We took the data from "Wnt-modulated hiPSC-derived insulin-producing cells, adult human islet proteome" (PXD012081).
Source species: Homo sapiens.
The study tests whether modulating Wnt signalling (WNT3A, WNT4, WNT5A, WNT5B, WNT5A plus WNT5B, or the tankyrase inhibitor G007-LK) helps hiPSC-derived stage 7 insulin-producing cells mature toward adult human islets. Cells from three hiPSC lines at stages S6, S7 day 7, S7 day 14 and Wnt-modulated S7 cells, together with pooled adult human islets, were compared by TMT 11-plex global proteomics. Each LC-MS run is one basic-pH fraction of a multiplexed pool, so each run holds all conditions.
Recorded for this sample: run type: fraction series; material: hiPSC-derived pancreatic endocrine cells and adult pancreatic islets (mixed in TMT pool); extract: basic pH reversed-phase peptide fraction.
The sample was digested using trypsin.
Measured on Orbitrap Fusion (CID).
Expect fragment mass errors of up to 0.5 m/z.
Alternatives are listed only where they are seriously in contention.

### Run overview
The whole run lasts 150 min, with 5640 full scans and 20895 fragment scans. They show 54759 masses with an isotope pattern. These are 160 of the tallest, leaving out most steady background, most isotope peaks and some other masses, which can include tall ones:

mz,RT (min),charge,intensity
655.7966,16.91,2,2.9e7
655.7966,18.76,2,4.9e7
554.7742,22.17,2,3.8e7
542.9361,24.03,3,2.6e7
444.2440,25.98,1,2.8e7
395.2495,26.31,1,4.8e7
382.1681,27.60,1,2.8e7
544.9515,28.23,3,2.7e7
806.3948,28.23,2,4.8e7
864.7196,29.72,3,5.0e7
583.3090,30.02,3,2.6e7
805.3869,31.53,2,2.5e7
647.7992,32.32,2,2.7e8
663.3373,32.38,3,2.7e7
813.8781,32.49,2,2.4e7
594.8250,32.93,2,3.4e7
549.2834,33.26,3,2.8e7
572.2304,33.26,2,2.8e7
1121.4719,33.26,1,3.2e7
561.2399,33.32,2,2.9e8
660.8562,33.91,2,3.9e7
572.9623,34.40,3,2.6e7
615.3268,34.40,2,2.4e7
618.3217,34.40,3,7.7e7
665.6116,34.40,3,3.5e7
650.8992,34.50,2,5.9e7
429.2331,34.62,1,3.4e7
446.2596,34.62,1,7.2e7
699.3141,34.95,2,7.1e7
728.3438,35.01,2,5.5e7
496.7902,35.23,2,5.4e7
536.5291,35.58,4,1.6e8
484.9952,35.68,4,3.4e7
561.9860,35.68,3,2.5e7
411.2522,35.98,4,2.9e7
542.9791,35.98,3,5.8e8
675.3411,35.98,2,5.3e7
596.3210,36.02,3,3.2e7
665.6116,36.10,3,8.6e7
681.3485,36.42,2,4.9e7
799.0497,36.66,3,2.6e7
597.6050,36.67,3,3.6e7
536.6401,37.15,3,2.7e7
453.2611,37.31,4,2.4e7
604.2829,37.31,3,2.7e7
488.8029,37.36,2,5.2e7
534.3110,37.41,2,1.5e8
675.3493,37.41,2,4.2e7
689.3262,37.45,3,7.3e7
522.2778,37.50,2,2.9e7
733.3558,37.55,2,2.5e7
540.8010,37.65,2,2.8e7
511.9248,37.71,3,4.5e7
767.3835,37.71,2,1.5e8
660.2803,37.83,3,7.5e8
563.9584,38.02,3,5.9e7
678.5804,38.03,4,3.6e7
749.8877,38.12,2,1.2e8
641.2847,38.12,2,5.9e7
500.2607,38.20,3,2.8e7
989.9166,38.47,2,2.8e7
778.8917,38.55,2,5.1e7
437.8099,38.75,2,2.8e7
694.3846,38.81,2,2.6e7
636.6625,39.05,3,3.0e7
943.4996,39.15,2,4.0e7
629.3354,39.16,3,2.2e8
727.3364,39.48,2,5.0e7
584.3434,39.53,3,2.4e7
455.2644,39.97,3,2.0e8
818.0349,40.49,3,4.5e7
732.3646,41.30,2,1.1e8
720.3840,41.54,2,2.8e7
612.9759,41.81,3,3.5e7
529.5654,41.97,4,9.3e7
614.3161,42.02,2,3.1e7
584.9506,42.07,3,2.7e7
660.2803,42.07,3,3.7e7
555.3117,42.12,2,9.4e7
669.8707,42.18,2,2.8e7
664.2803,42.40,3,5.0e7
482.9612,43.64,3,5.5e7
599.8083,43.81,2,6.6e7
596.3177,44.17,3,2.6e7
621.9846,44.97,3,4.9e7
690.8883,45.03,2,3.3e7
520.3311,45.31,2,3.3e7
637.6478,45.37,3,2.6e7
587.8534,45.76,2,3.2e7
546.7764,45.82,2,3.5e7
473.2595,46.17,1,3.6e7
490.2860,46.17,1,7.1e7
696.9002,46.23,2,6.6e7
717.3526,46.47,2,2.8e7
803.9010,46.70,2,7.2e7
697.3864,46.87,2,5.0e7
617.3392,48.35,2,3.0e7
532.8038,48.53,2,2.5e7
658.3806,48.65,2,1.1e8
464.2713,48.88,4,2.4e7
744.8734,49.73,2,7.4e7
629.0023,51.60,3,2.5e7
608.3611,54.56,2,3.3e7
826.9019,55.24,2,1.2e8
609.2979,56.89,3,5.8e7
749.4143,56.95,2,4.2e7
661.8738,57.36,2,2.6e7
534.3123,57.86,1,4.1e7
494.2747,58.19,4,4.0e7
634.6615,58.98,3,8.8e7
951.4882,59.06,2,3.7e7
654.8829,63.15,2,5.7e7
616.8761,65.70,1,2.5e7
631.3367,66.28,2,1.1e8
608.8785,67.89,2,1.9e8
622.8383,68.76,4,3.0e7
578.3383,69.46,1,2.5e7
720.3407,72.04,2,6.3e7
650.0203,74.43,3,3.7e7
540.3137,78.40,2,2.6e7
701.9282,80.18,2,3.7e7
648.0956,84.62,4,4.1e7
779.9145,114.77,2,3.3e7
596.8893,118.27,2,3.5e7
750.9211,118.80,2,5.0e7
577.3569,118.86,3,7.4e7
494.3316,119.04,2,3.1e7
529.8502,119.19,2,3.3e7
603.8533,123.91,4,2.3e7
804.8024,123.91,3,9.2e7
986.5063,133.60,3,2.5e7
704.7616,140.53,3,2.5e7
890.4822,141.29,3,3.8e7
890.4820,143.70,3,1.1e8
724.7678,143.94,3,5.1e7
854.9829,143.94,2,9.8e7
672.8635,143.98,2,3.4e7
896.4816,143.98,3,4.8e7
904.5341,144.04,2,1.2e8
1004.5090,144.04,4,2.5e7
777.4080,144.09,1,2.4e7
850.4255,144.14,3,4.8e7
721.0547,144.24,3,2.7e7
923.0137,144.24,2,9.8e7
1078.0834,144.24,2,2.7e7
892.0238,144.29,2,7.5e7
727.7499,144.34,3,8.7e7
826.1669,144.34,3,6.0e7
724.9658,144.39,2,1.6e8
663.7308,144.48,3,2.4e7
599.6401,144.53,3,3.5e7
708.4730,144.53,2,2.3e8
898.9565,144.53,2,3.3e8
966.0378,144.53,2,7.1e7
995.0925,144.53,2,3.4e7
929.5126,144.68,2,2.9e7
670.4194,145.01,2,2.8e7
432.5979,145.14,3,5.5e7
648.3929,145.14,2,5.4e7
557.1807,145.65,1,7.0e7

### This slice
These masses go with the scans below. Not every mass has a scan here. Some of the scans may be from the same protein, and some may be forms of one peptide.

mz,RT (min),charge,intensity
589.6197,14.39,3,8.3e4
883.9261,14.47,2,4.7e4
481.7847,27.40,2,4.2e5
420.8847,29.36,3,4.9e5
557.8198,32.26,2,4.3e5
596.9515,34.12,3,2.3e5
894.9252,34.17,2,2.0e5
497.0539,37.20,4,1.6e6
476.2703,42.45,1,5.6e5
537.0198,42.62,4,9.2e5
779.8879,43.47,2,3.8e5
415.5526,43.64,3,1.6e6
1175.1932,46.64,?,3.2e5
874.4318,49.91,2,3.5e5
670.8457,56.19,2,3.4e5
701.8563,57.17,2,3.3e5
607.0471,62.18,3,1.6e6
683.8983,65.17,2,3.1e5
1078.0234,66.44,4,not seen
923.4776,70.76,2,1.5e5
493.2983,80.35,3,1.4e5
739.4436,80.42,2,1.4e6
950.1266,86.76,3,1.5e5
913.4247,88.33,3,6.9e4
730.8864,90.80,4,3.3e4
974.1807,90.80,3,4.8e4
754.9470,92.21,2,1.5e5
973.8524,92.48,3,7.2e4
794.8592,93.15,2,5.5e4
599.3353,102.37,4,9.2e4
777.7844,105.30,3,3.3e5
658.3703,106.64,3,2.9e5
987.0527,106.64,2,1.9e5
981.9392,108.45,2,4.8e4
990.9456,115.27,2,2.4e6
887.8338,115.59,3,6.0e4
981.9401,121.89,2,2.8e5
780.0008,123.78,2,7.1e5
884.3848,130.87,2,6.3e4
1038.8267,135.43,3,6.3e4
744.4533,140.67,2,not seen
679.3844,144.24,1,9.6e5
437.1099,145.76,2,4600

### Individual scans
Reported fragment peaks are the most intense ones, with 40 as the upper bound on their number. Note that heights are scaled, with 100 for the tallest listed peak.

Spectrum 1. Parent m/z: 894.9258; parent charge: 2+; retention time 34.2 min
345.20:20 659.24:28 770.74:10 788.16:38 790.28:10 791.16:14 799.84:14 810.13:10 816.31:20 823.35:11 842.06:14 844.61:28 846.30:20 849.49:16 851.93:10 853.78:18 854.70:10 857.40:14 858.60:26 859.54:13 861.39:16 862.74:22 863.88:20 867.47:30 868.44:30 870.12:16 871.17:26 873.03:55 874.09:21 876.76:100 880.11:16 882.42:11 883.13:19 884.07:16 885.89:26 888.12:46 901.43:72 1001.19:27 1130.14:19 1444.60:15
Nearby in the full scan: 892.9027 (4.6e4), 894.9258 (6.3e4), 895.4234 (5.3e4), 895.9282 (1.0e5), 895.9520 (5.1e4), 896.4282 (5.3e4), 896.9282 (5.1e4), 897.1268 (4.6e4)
Putative peptide: (+229.16)-DQGEGGDLPSC(+57.02)PTAR, probability 90%
From: SANT and BTB domain regulator of class switch recombination (SANBR, Q6NSI8)
Assigned peaks:
y7: 788.16
y8: 901.43
y11: 1130.14
y14: 1444.60
b1: 345.20
b4: 659.24
b7: 888.12
b8: 1001.19
b7-18: 870.12
b7-17: 871.17
p-18^2: 885.89

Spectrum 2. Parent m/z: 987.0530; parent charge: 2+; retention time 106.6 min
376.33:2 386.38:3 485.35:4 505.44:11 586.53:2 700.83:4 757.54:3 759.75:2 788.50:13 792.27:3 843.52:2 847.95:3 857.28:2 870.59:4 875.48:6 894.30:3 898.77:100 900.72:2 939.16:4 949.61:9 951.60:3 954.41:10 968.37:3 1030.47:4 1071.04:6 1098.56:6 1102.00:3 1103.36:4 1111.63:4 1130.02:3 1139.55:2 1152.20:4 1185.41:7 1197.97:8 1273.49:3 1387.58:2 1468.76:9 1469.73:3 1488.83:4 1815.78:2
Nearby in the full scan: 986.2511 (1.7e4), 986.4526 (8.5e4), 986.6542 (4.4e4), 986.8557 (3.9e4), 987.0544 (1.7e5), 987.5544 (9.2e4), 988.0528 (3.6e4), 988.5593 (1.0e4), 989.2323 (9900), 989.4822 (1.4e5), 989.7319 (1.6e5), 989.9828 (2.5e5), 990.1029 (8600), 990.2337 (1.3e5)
Putative peptide: (+229.16)-GVVTNGLDLSPADEK(+229.16), probability 99%
From: Neurofilament medium polypeptide (NEFM, P07197)
Assigned peaks:
y1: 376.33
y2: 505.44
y5: 788.50
y6: 875.48
y11: 1387.58
y12: 1488.83
b2: 386.38
b3: 485.35
b4: 586.53
b6: 757.54
b7: 870.59
b9: 1098.56
b13: 1468.76
b8-17: 968.37
b13 13C: 1469.73

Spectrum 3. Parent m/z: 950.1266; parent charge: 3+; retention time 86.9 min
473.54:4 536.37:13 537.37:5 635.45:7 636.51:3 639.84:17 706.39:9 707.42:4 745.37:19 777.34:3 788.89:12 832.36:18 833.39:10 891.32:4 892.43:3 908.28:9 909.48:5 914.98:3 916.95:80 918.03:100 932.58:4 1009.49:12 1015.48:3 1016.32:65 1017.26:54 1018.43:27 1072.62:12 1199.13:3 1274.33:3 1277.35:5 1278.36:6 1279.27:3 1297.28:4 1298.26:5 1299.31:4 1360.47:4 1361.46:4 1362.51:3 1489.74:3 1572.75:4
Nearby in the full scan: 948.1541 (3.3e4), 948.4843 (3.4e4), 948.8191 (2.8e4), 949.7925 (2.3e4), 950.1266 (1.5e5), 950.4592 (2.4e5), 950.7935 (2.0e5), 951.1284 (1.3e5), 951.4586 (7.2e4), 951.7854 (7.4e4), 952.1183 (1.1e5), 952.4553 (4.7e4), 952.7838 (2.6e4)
Putative peptide: (+229.16)-NC(+57.02)QTVLAPC(+57.02)SPNPC(+57.02)ENAAVC(+57.02)K(+229.16), probability 90%
From: Neurogenic locus notch homolog protein 2 (NOTCH2, Q04721)
Assigned peaks:
y2: 536.37
y3: 635.45
y4: 706.39
y6: 891.32
y14^2: 916.95
b5: 832.36
b7: 1016.32
b10: 1360.47
b14^2: 914.98
y14-18^2 or y14-17^2: 908.28
y2 13C: 537.37
y3 13C: 636.51
y4 13C: 707.42
b5 13C: 833.39

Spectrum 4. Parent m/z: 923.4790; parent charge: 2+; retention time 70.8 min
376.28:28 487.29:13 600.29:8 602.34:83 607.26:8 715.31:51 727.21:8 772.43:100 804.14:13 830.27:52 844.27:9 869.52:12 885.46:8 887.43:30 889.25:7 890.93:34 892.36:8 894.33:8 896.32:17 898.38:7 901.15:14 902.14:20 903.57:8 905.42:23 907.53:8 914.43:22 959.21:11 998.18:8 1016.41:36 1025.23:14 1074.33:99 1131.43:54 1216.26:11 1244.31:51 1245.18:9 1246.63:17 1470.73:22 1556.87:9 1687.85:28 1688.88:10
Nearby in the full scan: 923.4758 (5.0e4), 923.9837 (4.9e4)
Putative peptide: (+229.16)-EQLDDEDGLPEK(+229.16), probability 99%
From: Splicing factor, proline- and glutamine-rich (SFPQ, P23246)
Assigned peaks:
y1: 376.28
y3: 602.34
y5: 772.43
y6: 887.43
y7: 1016.41
y9: 1246.63
b2: 487.29
b3: 600.29
b5: 830.27
b6: 959.21
b7: 1074.33
b9: 1244.31
y6-18: 869.52
b4 or y4: 715.31
y8 or b8: 1131.43
b11 or y11-17: 1470.73
p-18^2: 914.43
b9 13C: 1245.18

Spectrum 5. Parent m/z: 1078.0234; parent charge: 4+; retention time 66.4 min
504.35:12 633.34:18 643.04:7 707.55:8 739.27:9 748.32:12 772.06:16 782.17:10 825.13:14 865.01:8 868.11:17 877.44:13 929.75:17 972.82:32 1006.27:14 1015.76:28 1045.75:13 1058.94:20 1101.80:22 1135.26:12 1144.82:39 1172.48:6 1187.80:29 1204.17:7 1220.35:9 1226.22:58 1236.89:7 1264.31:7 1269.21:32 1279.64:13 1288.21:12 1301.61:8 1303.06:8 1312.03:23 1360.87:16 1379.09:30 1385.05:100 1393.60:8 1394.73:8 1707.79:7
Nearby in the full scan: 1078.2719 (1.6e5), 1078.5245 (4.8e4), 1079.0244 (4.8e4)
Putative peptide: (+229.16)-ATAPEVK(+229.16)EEEGEK(+229.16)EEEEGQEEEEEEDEGAK(+229.16), probability 99%
From: Neurofilament medium polypeptide (NEFM, P07197)
Assigned peaks:
y3: 504.35
y4: 633.34
y5: 748.32
y6: 877.44
y7: 1006.27
y8: 1135.26
y9: 1264.31
y10: 1393.60
y25^3: 1204.17
y27^3: 1279.64
b8^2: 643.04
b9^2: 707.55
b10^2: 772.06
b12^2: 865.01
b15^2: 1172.48
b15^3: 782.17
b16^2: 1236.89
b16^3: 825.13
b17^2: 1301.61
b17^3: 868.11
b20^3: 972.82
b22^3: 1058.94
b24^3: 1144.82
b26^3: 1226.22
b27^3: 1269.21
b28^3: 1288.21
b29^3: 1312.03
b19-18^2: 1385.05

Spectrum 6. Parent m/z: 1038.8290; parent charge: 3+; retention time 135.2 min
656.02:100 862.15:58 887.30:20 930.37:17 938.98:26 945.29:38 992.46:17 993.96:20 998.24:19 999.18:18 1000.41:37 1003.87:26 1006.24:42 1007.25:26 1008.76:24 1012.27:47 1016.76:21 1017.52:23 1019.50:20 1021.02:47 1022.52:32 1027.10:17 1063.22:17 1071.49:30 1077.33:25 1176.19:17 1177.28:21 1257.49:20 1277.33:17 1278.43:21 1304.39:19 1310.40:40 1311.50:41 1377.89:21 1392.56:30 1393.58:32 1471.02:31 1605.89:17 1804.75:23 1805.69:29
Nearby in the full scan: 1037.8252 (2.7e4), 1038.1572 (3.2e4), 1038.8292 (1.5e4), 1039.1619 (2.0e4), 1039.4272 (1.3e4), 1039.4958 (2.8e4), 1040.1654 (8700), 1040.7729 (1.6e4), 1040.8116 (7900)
Putative peptide: (+229.16)-DSEQSTDALTDPVTDPGPNPSDTAIWR, probability 90%
From: von Willebrand factor A domain-containing protein 5B2 (VWA5B2, Q8N398)
Assigned peaks:
y8: 945.29
y12: 1310.40
y12^2: 656.02
y16^2: 862.15
b7: 992.46
b8: 1063.22
b11: 1392.56
b15: 1804.75
b21^2: 1177.28
b25^2: 1377.89
b26^2: 1471.02
y19-18^2: 1017.52
b18-18^2: 1019.50
b10 or y24^2: 1277.33
b11 13C: 1393.58
b15 13C: 1805.69

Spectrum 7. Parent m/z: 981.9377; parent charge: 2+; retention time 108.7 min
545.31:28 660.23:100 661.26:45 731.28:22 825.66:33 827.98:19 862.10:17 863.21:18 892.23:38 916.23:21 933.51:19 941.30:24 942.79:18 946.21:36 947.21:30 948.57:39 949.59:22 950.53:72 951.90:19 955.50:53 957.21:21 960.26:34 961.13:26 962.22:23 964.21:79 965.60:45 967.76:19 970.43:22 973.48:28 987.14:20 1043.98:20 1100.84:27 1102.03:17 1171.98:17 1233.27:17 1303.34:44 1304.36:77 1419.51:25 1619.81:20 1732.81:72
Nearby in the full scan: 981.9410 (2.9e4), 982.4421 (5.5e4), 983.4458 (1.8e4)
Putative peptide: none found

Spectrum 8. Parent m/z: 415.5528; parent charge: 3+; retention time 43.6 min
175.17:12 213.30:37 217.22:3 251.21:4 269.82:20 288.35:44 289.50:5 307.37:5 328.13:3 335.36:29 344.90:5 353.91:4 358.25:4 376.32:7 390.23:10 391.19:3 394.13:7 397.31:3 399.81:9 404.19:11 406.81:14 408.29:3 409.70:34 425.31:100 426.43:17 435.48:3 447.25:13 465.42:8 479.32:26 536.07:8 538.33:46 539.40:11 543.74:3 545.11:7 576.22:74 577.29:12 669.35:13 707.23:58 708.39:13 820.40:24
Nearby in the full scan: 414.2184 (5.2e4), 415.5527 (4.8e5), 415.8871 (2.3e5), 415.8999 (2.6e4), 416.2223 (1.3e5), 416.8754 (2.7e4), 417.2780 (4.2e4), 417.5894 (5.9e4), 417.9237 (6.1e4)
Putative peptide: (+229.16)-C(+57.02)GEMLHIR, probability 99%
From: Aquaporin-3 (AQP3, Q92482)
Assigned peaks:
y1: 175.17
y2: 288.35
y3: 425.31
y3^2: 213.30
y4: 538.33
y4^2: 269.82
y5: 669.35
y5^2: 335.36
y6^2: 399.81
b1: 390.23
b2: 447.25
b3: 576.22
b4: 707.23
b5: 820.40
b6^2: 479.32
b7^2: 536.07
y3-17: 408.29
p-18^3: 409.70
b1 13C: 391.19
y3 13C: 426.43
y4 13C: 539.40
b3 13C: 577.29
b4 13C: 708.39

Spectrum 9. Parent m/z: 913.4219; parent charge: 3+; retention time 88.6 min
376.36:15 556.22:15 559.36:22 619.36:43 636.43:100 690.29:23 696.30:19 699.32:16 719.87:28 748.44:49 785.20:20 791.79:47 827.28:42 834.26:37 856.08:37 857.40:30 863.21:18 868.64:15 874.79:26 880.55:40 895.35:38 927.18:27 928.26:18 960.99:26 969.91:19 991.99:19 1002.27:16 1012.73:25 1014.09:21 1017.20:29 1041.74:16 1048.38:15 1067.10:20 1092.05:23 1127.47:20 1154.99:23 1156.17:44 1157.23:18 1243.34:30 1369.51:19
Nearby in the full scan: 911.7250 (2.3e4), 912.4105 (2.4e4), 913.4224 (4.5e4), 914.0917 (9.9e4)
Putative peptide: no peptide assigned

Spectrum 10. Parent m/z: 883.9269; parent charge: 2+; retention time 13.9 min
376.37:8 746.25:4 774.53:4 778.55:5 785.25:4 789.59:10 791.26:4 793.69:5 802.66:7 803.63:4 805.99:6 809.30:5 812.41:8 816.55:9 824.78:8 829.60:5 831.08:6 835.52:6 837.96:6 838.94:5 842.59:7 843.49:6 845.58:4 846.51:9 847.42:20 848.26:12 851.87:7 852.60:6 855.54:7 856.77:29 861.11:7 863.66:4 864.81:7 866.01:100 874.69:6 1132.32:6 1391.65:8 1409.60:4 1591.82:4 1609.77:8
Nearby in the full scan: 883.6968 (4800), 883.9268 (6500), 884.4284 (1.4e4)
Putative peptide: (+229.16)-AGGEGGSEEEGSDK(+229.16), probability 90%
From: Neurofilament medium polypeptide (NEFM, P07197)
Assigned peaks:
y1: 376.37
y12: 1409.60
a8: 846.51

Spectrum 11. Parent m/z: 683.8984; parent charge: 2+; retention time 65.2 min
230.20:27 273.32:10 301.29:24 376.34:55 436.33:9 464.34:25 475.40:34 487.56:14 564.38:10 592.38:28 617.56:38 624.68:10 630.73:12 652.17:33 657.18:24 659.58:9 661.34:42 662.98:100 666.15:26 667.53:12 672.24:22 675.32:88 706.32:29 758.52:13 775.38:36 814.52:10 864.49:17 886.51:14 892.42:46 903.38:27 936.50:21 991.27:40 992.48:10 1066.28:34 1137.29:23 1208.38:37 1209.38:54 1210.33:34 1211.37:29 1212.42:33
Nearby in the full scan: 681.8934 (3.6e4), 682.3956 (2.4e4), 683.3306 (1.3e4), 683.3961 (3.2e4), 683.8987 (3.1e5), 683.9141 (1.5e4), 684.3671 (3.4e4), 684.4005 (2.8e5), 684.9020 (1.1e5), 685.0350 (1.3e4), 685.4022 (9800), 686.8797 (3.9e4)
Putative peptide: (+229.16)-AYQNWVK(+229.16), probability 99%
From: Endothelin-converting enzyme 1 (ECE1, P42892)
Assigned peaks:
y1: 376.34
y2: 475.40
y3: 661.34
y4: 775.38
y5: 903.38
y6: 1066.28
b1: 301.29
b2: 464.34
b3: 592.38
b4: 706.32
b5: 892.42
b6: 991.27
y4-17: 758.52
y5-17: 886.51
a1: 273.32
a2: 436.33
a3: 564.38
a5: 864.49
p-18^2: 675.32

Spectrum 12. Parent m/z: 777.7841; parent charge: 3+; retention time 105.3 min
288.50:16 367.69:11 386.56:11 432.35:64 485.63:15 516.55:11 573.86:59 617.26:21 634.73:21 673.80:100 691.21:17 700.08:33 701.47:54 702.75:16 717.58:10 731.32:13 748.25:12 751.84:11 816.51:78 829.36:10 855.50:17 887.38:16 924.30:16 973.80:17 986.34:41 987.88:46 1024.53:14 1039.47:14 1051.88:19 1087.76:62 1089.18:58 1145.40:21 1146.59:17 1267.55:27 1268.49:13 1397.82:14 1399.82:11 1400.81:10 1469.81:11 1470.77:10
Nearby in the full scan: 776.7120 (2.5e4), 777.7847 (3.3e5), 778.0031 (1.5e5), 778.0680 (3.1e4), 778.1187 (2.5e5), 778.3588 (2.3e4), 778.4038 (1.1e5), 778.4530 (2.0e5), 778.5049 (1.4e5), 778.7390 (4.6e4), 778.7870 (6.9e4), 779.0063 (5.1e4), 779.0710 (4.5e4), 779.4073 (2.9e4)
Putative peptide: not identified

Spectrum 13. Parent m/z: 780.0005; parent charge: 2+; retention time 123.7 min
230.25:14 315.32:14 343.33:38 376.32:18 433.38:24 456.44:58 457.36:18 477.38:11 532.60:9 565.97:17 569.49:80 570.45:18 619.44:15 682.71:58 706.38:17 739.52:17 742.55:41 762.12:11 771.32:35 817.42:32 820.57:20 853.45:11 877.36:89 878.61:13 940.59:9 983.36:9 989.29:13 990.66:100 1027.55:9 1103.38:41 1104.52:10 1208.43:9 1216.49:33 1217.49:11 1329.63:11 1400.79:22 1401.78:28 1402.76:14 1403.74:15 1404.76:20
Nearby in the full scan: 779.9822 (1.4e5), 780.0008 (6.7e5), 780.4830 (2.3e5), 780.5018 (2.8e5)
Putative peptide: (+229.16)-LLIIGNSSVGK(+229.16), probability 35%; alternatively (+229.16)-LLLIGNSSVGK(+229.16), probability 30%; alternatively (+229.16)-ILIIGNSSVGK(+229.16), probability 30%
I/L variants: identical fragment masses.
From: Ras-related protein Rab-3D (RAB3D, O95716) (or a close relative)
Assigned peaks (best match):
y1: 376.32
y2: 433.38
y3: 532.60
y4: 619.44
y5: 706.38
y6: 820.57
y7: 877.36
y8: 990.66
b1: 343.33
b2: 456.44
b3: 569.49
b4: 682.71
b5: 739.52
b7: 940.59
b8: 1027.55
a1: 315.32
p-18^2: 771.32
b2 13C: 457.36
b3 13C: 570.45

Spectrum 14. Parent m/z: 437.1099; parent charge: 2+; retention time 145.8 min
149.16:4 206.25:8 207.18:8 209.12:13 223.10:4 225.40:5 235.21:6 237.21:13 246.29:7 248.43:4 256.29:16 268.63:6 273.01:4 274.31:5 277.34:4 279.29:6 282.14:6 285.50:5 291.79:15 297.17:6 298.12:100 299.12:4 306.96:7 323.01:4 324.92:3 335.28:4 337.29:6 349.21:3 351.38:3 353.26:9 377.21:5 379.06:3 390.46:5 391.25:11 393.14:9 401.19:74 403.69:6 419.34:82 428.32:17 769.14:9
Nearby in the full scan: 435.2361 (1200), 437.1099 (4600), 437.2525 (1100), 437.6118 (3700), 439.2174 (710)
Putative peptide: unidentified

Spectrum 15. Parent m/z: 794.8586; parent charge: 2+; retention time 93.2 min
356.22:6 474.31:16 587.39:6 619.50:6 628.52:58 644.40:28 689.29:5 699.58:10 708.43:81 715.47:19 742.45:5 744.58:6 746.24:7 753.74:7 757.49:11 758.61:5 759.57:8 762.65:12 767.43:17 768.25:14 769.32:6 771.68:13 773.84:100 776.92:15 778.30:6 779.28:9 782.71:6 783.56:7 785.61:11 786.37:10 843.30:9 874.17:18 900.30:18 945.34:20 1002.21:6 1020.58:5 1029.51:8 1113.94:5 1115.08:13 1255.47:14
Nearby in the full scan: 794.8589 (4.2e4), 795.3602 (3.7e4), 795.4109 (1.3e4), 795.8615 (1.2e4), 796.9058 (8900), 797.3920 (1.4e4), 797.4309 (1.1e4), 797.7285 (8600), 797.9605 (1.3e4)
Putative peptide: (+42.01)-MC(+57.02)PEEGGAAGLGELR, probability 99%
From: Chromatin remodeling regulator CECR2 (CECR2, Q9BXF3)
Assigned peaks:
y4: 474.31
y5: 587.39
y6: 644.40
y7: 715.47
y9: 843.30
y10: 900.30
y11: 1029.51
y13: 1255.47
y13^2: 628.52
y14^2: 708.43
b5: 689.29
b6: 746.24
b8: 874.17
b9: 945.34
b10: 1002.21
y13-18^2: 619.50
y14-18^2: 699.58
p-18^2: 785.61

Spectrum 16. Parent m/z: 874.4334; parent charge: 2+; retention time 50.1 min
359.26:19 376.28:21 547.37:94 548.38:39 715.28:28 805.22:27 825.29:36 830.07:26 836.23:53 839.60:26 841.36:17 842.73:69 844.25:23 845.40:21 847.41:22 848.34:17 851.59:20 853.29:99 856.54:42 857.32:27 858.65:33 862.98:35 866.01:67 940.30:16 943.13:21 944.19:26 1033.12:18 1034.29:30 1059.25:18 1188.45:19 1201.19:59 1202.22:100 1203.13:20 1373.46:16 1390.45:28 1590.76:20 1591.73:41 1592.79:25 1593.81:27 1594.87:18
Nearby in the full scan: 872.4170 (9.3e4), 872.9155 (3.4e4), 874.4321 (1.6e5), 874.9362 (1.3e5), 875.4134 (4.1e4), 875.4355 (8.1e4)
Putative peptide: no confident match

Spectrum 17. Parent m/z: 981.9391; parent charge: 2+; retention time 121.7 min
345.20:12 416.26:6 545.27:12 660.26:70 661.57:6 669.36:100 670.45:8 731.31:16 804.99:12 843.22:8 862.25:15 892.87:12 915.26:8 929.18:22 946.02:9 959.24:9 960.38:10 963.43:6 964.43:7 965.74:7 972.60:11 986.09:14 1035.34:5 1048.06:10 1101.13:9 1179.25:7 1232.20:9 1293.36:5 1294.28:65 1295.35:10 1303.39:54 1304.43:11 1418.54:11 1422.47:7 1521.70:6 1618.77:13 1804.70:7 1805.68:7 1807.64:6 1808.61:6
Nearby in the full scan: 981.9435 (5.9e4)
Putative peptide: (+229.16)-DAEDAMDAMDGAVLD(-18.01)GR, probability 85%
From: Serine/arginine-rich splicing factor 2 (SRSF2, Q01130)
Assigned peaks:
y7: 669.36
y9: 915.26
y10: 986.09
y11: 1101.13
y12: 1232.20
y13: 1303.39
y14: 1418.54
y16: 1618.77
b1: 345.20
b2: 416.26
b3: 545.27
b4: 660.26
b5: 731.31
b6: 862.25
b8: 1048.06
b9: 1179.25
b10: 1294.28
b12: 1422.47
b13: 1521.70
b7-18: 959.24
b7-17: 960.38
p-18^2: 972.60
y7 13C: 670.45
b10 13C: 1295.35
y13 13C: 1304.43

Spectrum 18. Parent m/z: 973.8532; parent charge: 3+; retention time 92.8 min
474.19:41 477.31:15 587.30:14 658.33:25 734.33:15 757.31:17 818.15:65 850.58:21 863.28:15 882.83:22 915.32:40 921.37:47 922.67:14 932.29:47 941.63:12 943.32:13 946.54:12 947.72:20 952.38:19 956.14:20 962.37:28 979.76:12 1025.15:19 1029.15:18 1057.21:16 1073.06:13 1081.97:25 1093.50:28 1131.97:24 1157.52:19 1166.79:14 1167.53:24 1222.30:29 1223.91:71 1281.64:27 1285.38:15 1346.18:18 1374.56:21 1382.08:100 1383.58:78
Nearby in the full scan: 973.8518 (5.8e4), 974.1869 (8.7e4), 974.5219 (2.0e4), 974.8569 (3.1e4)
Putative peptide: (+229.16)-EDIAVNGEVEGK(+229.16)EEVEQETK(+229.16), probability 99%
From: Neurofilament medium polypeptide (NEFM, P07197)
Assigned peaks:
y2: 477.31
y4: 734.33
y5: 863.28
y6: 962.37
y10^2: 818.15
y11^2: 882.83
y12^2: 932.29
y14^2: 1025.15
y15^2: 1081.97
y16^2: 1131.97
y17^2: 1167.53
y18^2: 1223.91
y19^2: 1281.64
b2: 474.19
b3: 587.30
b4: 658.33
b5: 757.31
b12^2: 850.58
b13^2: 915.32
b14^2: 979.76
b15^2: 1029.15
b16^2: 1093.50
b17^2: 1157.52
b18^2: 1222.30
y15-18^2: 1073.06

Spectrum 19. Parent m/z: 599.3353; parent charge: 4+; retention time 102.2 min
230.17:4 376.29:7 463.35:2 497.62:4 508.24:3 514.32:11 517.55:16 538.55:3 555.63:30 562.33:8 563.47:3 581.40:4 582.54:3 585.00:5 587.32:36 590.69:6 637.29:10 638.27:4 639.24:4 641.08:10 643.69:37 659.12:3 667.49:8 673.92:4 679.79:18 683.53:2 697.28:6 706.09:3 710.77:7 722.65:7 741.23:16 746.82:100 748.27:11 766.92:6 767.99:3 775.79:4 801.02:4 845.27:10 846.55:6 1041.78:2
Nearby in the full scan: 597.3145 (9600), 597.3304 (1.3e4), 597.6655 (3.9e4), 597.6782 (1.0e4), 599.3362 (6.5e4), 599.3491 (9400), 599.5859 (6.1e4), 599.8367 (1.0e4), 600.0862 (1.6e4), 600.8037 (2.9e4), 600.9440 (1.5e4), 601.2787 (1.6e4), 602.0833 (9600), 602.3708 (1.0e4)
Putative peptide: (+229.16)-EYDK(+229.16)DGNLRPWWK(+229.16), probability 98%
From: Endothelin-converting enzyme 1 (ECE1, P42892)
Assigned peaks:
y1: 376.29
y2: 562.33
y3: 748.27
y4: 845.27
y8^2: 643.69
y12^3: 679.79
b3: 637.29
b5^2: 555.63
b7^2: 641.08
b8^2: 697.28
b9^3: 517.55
y2 13C: 563.47
b3 13C: 638.27

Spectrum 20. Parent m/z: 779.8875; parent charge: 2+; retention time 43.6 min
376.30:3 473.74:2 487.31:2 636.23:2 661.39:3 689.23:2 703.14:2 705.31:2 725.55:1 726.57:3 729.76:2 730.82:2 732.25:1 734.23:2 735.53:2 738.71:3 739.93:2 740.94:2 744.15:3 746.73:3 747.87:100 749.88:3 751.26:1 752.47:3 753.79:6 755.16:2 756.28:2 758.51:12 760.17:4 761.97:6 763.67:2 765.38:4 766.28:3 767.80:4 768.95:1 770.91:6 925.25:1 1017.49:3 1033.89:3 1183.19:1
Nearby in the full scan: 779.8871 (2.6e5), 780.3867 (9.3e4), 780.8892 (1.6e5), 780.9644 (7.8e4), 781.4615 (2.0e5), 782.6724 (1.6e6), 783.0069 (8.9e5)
Putative peptide: (+229.16)-SVAM(+15.99)C(+57.02)EMEK(+229.16), probability 99%
From: Rho-associated protein kinase 1 (ROCK1, Q13464)
Assigned peaks:
y1: 376.30
y4: 765.38
p-18^2: 770.91

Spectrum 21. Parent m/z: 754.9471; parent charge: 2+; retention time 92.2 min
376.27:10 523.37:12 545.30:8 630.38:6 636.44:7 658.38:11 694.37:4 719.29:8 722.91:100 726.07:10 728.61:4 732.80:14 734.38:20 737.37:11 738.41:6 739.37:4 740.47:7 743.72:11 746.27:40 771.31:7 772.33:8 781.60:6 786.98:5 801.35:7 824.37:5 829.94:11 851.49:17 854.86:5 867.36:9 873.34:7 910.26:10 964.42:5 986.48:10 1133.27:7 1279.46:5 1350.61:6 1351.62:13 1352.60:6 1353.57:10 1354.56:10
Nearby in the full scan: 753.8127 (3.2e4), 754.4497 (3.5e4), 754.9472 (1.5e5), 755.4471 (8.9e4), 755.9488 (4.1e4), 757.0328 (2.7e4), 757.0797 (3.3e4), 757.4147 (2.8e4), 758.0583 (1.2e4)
Putative peptide: (+229.16)-SNNINTLFK(+229.16), probability 99%
From: BBSome complex member BBS2 (BBS2, Q9BXC9)
Assigned peaks:
y1: 376.27
y2: 523.37
y3: 636.44
y4: 737.37
y5: 851.49
y6: 964.42
b3: 545.30
b4: 658.38
b5: 772.33
b6: 873.34
b7: 986.48
y4-18: 719.29
a4: 630.38
p-18^2: 746.27
y4 13C: 738.41

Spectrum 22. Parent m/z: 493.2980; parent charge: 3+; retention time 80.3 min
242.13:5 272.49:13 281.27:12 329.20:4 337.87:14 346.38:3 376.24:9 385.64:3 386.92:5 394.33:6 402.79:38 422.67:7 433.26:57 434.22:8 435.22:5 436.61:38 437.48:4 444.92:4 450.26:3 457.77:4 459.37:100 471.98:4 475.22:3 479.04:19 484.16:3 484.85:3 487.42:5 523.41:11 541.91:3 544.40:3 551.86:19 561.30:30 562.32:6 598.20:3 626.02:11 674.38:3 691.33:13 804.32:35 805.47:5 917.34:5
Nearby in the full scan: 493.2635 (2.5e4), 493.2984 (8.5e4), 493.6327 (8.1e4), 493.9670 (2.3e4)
Putative peptide: (+229.16)-C(+57.02)STILLQGK(+229.16), probability 99%
From: Sodium/potassium-transporting ATPase subunit alpha-3 (ATP1A3, P13637)
Assigned peaks:
y1: 376.24
y2: 433.26
y3: 561.30
y3^2: 281.27
y4: 674.38
y4^2: 337.87
b4: 691.33
b4^2: 346.38
b5: 804.32
b5^2: 402.79
b6^2: 459.37
b7^2: 523.41
b8^2: 551.86
y2 13C: 434.22
y3 13C: 562.32
b5 13C: 805.47

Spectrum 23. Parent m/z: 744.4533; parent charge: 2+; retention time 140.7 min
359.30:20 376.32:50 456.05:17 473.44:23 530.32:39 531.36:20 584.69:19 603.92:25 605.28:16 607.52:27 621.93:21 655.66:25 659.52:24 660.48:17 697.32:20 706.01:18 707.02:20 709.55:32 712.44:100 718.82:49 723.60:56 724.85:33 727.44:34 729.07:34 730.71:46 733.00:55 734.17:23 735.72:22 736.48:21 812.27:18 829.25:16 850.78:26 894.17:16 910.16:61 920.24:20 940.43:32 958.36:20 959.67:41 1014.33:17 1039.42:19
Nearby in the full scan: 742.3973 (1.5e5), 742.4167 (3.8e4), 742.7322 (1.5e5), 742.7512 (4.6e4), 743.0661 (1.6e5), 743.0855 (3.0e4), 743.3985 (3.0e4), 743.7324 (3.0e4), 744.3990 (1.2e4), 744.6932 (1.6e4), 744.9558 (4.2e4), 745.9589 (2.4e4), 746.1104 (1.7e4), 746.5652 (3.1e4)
Putative peptide: (+229.16)-GQDWIALVK(+229.16), probability 90%
From: Isoform 2 of PHD finger protein 20-like protein 1 (PHF20L1, A8MW92-2)
Assigned peaks:
y1: 376.32
y4: 659.52
b3: 530.32
y1-17: 359.30
p-18^2: 735.72

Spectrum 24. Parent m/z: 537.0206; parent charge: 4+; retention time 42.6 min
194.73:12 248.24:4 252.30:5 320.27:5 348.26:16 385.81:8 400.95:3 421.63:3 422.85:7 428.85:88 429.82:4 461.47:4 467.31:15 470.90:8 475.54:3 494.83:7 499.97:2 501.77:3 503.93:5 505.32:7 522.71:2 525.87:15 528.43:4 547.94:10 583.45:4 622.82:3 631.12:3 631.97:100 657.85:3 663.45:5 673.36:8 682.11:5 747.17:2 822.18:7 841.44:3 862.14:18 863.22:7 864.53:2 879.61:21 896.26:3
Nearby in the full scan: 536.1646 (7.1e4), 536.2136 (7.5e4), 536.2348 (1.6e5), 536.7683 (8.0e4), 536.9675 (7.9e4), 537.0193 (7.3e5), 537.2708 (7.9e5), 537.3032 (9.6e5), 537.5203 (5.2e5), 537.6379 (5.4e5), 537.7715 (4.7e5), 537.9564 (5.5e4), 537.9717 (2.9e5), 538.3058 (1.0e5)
Putative peptide: (+229.16)-C(+57.02)DLEDERVVPAEDGRR, probability 99%
From: Ras-related protein Rab-3D (RAB3D, O95716)
Assigned peaks:
y3^2: 194.73
y5: 631.97
y11^3: 428.85
b4: 747.17
b5: 862.14
b9^2: 673.36
b13^2: 879.61
b5 13C: 863.22

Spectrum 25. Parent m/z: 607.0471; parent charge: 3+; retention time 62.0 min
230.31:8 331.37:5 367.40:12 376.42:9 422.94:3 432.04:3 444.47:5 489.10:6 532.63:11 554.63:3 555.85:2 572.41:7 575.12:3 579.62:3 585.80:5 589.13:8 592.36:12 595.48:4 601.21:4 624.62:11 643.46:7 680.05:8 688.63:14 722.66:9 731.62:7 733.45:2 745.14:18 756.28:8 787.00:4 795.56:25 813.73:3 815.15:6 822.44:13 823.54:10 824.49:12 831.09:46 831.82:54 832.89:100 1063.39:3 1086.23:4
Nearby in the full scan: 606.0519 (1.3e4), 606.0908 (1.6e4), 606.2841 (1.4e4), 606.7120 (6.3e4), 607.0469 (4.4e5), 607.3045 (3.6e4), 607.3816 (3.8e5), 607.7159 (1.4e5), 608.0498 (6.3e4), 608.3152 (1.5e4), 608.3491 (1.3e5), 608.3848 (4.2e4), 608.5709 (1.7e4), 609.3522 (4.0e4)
Putative peptide: (+229.16)-TLQALSNEK(+229.16)K(+229.16), probability 99%
From: Neuronal migration protein doublecortin (DCX, O43602)
Assigned peaks:
y1: 376.42
y2: 733.45
y2^2: 367.40
y3^2: 432.04
y4^2: 489.10
y5^2: 532.63
y6^2: 589.13
y7^2: 624.62
y8^2: 688.63
y9^2: 745.14
b1: 331.37
b2: 444.47
b3: 572.41
b4: 643.46
b9^2: 722.66
p-18^3: 601.21

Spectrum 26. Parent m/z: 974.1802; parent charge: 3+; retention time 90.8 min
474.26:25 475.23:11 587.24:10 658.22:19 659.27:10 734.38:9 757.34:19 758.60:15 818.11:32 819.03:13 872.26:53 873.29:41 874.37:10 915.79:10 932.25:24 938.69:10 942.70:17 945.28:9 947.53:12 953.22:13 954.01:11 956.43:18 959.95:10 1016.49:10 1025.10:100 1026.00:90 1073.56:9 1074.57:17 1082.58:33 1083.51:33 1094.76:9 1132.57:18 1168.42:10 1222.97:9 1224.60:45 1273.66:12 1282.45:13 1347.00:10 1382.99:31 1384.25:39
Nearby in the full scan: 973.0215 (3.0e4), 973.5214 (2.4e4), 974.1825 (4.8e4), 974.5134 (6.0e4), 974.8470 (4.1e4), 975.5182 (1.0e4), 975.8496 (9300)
Relative to scan 18, this peptide measures about 0.98 Da heavier. Shared peaks include scan 18's b3, b4, b5, b13^2, y4, y10^2, y12^2 and y14^2.
Putative peptide: (+229.16)-EDIAVN(+0.98)GEVEGK(+229.16)EEVEQETK(+229.16), probability 98%
From: Neurofilament medium polypeptide (NEFM, P07197)
Assigned peaks:
y4: 734.38
y10^2: 818.11
y12^2: 932.25
y14^2: 1025.10
y15^2: 1082.58
y16^2: 1132.57
y18^2: 1224.60
b2: 474.26
b3: 587.24
b4: 658.22
b5: 757.34
b6: 872.26
b13^2: 915.79
b18^2: 1222.97
y7-18 or y15-18^2: 1073.56
b4 13C: 659.27

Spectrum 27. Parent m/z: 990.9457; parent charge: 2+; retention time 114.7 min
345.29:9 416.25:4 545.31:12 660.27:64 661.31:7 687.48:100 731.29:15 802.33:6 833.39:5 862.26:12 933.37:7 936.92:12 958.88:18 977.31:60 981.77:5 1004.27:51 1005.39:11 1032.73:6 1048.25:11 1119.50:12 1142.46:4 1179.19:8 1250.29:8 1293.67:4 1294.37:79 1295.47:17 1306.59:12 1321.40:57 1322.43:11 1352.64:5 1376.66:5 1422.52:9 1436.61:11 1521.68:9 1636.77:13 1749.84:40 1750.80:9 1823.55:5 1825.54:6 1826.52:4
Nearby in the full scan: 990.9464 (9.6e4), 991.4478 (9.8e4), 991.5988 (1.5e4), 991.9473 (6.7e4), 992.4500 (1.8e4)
Against scan 17, the neutral mass is about 18.01 Da heavier. Recurring here: that scan's b4, b5, b6, b8, b9, b10, b12 and b13. Shifted by that mass: that scan's y7 to 687.48, y9 to 933.37, y10 to 1004.27, y11 to 1119.50, y12 to 1250.29.
Putative peptide: (+229.16)-DAEDAMDAMDGAVLDGR, probability 99%
From: Serine/arginine-rich splicing factor 2 (SRSF2, Q01130)
Assigned peaks:
y7: 687.48
y8: 802.33
y9: 933.37
y10: 1004.27
y11: 1119.50
y12: 1250.29
y13: 1321.40
y14: 1436.61
y16: 1636.77
b1: 345.29
b2: 416.25
b3: 545.31
b4: 660.27
b5: 731.29
b6: 862.26
b7: 977.31
b8: 1048.25
b9: 1179.19
b10: 1294.37
b12: 1422.52
b13: 1521.68
b15: 1749.84
p-18^2: 981.77
y10 13C: 1005.39
b10 13C: 1295.47
y13 13C: 1322.43
b15 13C: 1750.80

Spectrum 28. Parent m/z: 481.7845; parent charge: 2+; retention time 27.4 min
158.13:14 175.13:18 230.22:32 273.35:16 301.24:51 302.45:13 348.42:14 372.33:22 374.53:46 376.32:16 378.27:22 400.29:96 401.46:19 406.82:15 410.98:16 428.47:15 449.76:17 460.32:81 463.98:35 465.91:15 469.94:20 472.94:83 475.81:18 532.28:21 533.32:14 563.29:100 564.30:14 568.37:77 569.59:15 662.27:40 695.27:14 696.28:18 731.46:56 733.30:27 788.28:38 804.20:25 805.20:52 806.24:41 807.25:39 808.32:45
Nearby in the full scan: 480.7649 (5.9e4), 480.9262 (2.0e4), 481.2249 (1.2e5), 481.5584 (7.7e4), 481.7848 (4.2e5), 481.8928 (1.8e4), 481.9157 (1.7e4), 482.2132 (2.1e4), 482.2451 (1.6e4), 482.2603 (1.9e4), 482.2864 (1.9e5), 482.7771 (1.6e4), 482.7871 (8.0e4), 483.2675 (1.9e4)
Putative peptide: (+229.16)-AVPAYGR, probability 99%
From: Ribosome biogenesis protein BOP1 (BOP1, Q14137)
Assigned peaks:
y1: 175.13
y5: 563.29
y6: 662.27
b1: 301.24
b2: 400.29
b4: 568.37
b5: 731.46
y1-17: 158.13
y3-17: 378.27
a2: 372.33
p-18^2: 472.94
b2 13C: 401.46
y5 13C: 564.30

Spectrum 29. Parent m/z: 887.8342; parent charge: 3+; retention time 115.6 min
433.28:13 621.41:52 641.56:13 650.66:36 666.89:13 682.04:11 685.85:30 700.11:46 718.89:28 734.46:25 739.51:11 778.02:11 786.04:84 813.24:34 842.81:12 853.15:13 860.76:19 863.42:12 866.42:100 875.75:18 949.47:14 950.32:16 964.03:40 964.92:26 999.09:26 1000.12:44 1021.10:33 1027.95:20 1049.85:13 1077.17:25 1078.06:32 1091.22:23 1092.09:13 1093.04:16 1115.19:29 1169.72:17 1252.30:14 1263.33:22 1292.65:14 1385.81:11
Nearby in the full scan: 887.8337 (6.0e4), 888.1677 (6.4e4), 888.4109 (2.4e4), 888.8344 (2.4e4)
Putative peptide: (+229.16)-K(+229.16)IPGISSTGVGDGGNELGMGK(+229.16), probability 99%
From: Isoform 2 of D-glutamate cyclase, mitochondrial (DGLUCY, Q7Z3D6-2) (or a close relative)
Assigned peaks:
y2: 433.28
y6: 863.42
y9: 1091.22
y11: 1263.33
b9^2: 650.66
b12^2: 786.04
b14^2: 842.81
b16^2: 964.03
b17^2: 1021.10
b18^2: 1049.85
b19^2: 1115.19
b5-18: 949.47
b5-17: 950.32
y4 or b8^2: 621.41
b10^2 or b2: 700.11
y9 13C: 1092.09

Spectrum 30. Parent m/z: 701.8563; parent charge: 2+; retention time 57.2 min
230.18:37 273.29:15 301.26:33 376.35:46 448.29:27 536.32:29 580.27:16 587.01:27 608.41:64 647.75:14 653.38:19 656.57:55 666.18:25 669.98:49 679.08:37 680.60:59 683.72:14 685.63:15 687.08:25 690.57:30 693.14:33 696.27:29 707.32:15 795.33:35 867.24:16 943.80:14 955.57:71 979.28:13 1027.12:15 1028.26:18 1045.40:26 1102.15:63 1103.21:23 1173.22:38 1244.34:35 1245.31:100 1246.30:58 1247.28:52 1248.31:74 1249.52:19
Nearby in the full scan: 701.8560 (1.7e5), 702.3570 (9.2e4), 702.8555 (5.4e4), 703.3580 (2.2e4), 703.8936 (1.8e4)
Putative peptide: (+229.16)-AFC(+57.02)VC(+57.02)C(+57.02)K(+229.16), probability 99%
From: Helicase ARIP4 (RAD54L2, Q9Y4B4)
Assigned peaks:
y1: 376.35
y2: 536.32
y3: 696.27
y4: 795.33
y5: 955.57
b1: 301.26
b2: 448.29
b3: 608.41
b4: 707.32
b5: 867.24
a1: 273.29
a3: 580.27
p-18^2: 693.14

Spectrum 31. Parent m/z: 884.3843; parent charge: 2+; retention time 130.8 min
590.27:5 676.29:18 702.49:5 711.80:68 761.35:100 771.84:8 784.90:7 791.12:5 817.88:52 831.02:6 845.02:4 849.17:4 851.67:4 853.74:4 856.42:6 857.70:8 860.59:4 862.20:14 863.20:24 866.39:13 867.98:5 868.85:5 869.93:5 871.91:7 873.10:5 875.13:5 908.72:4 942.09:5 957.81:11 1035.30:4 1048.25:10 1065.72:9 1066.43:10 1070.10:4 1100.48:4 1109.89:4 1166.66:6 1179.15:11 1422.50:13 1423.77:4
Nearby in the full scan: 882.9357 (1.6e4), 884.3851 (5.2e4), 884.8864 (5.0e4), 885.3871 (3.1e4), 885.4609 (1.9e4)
Compared with scan 27, the neutral mass is about 213.12 Da lighter. Shared peaks include that scan's b6, b8, b9 and b12. Moved by the same mass: scan 27's y10 to 791.12 (y8 here).
Putative peptide: (+229.16)-DAEDAMDAMDGAVLD, probability 90%
From: Serine/arginine-rich splicing factor 2 (SRSF2, Q01130)
Assigned peaks:
y8: 791.12
b6: 862.20
b8: 1048.25
b9: 1179.15
b12: 1422.50

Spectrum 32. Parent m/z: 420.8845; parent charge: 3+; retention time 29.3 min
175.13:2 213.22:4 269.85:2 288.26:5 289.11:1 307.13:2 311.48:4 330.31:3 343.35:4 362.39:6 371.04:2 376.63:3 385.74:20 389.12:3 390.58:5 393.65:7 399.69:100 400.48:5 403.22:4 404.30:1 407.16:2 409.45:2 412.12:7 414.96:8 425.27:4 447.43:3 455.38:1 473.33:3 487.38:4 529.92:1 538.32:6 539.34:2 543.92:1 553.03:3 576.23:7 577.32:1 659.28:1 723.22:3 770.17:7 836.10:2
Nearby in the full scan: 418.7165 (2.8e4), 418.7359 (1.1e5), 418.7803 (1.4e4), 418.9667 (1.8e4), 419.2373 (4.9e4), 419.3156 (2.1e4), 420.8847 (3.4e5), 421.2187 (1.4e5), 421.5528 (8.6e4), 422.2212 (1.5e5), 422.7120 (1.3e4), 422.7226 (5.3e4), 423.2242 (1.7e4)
Against scan 8, this peptide measures about 16.00 Da heavier. Shared peaks include that scan's b3, y1, y2, y3, y3^2 and y4. Moved by the same mass, divided by the ion's charge: that scan's b4 to 723.22, b6^2 to 487.38, y5^2 to 343.35.
Putative peptide: (+229.16)-C(+57.02)GEM(+15.99)LHIR, probability 99%
From: Aquaporin-3 (AQP3, Q92482)
Assigned peaks:
y1: 175.13
y2: 288.26
y3: 425.27
y3^2: 213.22
y4: 538.32
y5^2: 343.35
b3: 576.23
b4: 723.22
b6^2: 487.38
y6-17^2: 399.69
p-18^3: 414.96
y4 13C: 539.34
b3 13C: 577.32

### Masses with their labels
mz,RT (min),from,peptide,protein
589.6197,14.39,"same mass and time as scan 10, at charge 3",(+229.16)-AGGEGGSEEEGSDK(+229.16),NEFM
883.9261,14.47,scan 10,(+229.16)-AGGEGGSEEEGSDK(+229.16),NEFM
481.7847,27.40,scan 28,(+229.16)-AVPAYGR,BOP1
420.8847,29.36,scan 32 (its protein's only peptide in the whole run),(+229.16)-C(+57.02)GEM(+15.99)LHIR,AQP3 (rests on one peptide)
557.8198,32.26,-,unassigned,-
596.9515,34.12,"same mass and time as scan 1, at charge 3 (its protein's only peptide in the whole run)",(+229.16)-DQGEGGDLPSC(+57.02)PTAR,SANBR (rests on one peptide)
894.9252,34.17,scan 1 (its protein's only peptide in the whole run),(+229.16)-DQGEGGDLPSC(+57.02)PTAR,SANBR (rests on one peptide)
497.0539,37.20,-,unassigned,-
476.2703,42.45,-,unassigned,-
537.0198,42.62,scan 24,(+229.16)-C(+57.02)DLEDERVVPAEDGRR,RAB3D
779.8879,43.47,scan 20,(+229.16)-SVAM(+15.99)C(+57.02)EMEK(+229.16),ROCK1
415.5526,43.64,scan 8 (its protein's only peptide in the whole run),(+229.16)-C(+57.02)GEMLHIR,AQP3 (rests on one peptide)
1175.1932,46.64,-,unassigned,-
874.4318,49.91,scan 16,unassigned,-
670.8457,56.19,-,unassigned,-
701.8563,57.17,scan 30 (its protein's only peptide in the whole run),(+229.16)-AFC(+57.02)VC(+57.02)C(+57.02)K(+229.16),RAD54L2 (rests on one peptide)
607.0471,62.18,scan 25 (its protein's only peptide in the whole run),(+229.16)-TLQALSNEK(+229.16)K(+229.16),DCX (rests on one peptide)
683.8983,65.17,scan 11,(+229.16)-AYQNWVK(+229.16),ECE1
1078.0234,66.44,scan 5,(+229.16)-ATAPEVK(+229.16)EEEGEK(+229.16)EEEEGQEEEEEEDEGAK(+229.16),NEFM
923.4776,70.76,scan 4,(+229.16)-EQLDDEDGLPEK(+229.16),SFPQ
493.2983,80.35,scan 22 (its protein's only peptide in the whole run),(+229.16)-C(+57.02)STILLQGK(+229.16),ATP1A3 (rests on one peptide)
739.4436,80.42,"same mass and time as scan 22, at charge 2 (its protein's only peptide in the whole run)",(+229.16)-C(+57.02)STILLQGK(+229.16),ATP1A3 (rests on one peptide)
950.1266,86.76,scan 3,(+229.16)-NC(+57.02)QTVLAPC(+57.02)SPNPC(+57.02)ENAAVC(+57.02)K(+229.16),NOTCH2
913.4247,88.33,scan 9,unassigned,-
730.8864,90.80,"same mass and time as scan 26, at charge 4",(+229.16)-EDIAVN(+0.98)GEVEGK(+229.16)EEVEQETK(+229.16),NEFM
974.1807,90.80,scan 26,(+229.16)-EDIAVN(+0.98)GEVEGK(+229.16)EEVEQETK(+229.16),NEFM
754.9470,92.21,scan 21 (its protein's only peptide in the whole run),(+229.16)-SNNINTLFK(+229.16),BBS2 (rests on one peptide)
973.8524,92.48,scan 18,(+229.16)-EDIAVNGEVEGK(+229.16)EEVEQETK(+229.16),NEFM
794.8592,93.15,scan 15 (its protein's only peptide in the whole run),(+42.01)-MC(+57.02)PEEGGAAGLGELR,CECR2 (rests on one peptide)
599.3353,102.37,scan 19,(+229.16)-EYDK(+229.16)DGNLRPWWK(+229.16),ECE1
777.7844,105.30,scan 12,unassigned,-
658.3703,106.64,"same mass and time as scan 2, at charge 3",(+229.16)-GVVTNGLDLSPADEK(+229.16),NEFM
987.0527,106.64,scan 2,(+229.16)-GVVTNGLDLSPADEK(+229.16),NEFM
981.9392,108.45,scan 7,unassigned,-
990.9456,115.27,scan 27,(+229.16)-DAEDAMDAMDGAVLDGR,SRSF2
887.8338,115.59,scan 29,(+229.16)-K(+229.16)IPGISSTGVGDGGNELGMGK(+229.16),DGLUCY (or a close relative)
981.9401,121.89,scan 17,(+229.16)-DAEDAMDAMDGAVLD(-18.01)GR,SRSF2
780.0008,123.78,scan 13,(+229.16)-LLIIGNSSVGK(+229.16) (I or L uncertain),RAB3D (or a close relative)
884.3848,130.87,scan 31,(+229.16)-DAEDAMDAMDGAVLD,SRSF2
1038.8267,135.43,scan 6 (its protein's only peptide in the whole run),(+229.16)-DSEQSTDALTDPVTDPGPNPSDTAIWR,VWA5B2 (rests on one peptide)
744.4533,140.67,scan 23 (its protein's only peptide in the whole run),(+229.16)-GQDWIALVK(+229.16),PHF20L1 (rests on one peptide)
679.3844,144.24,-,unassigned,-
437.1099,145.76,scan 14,unassigned,-

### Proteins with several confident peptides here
- Scans 2, 5, 10, 18 and 26: 4 peptides of Neurofilament medium polypeptide (NEFM, P07197). These scans cover residues 515-544, 777-790, 798-817 and 828-842 of its 916 residues.
- Scans 11 and 19: 2 peptides of Endothelin-converting enzyme 1 (ECE1, P42892). These scans cover residues 619-631 and 681-687 of its 770 residues.
- Scans 13 and 24: 2 peptides of Ras-related protein Rab-3D (RAB3D, O95716). These scans cover residues 25-35 and 137-152 of its 219 residues. 1 of the peptides could also come from a close relative.
- Scans 17, 27 and 31: 2 peptides of Serine/arginine-rich splicing factor 2 (SRSF2, Q01130). These scans cover residues 67-83 of its 221 residues.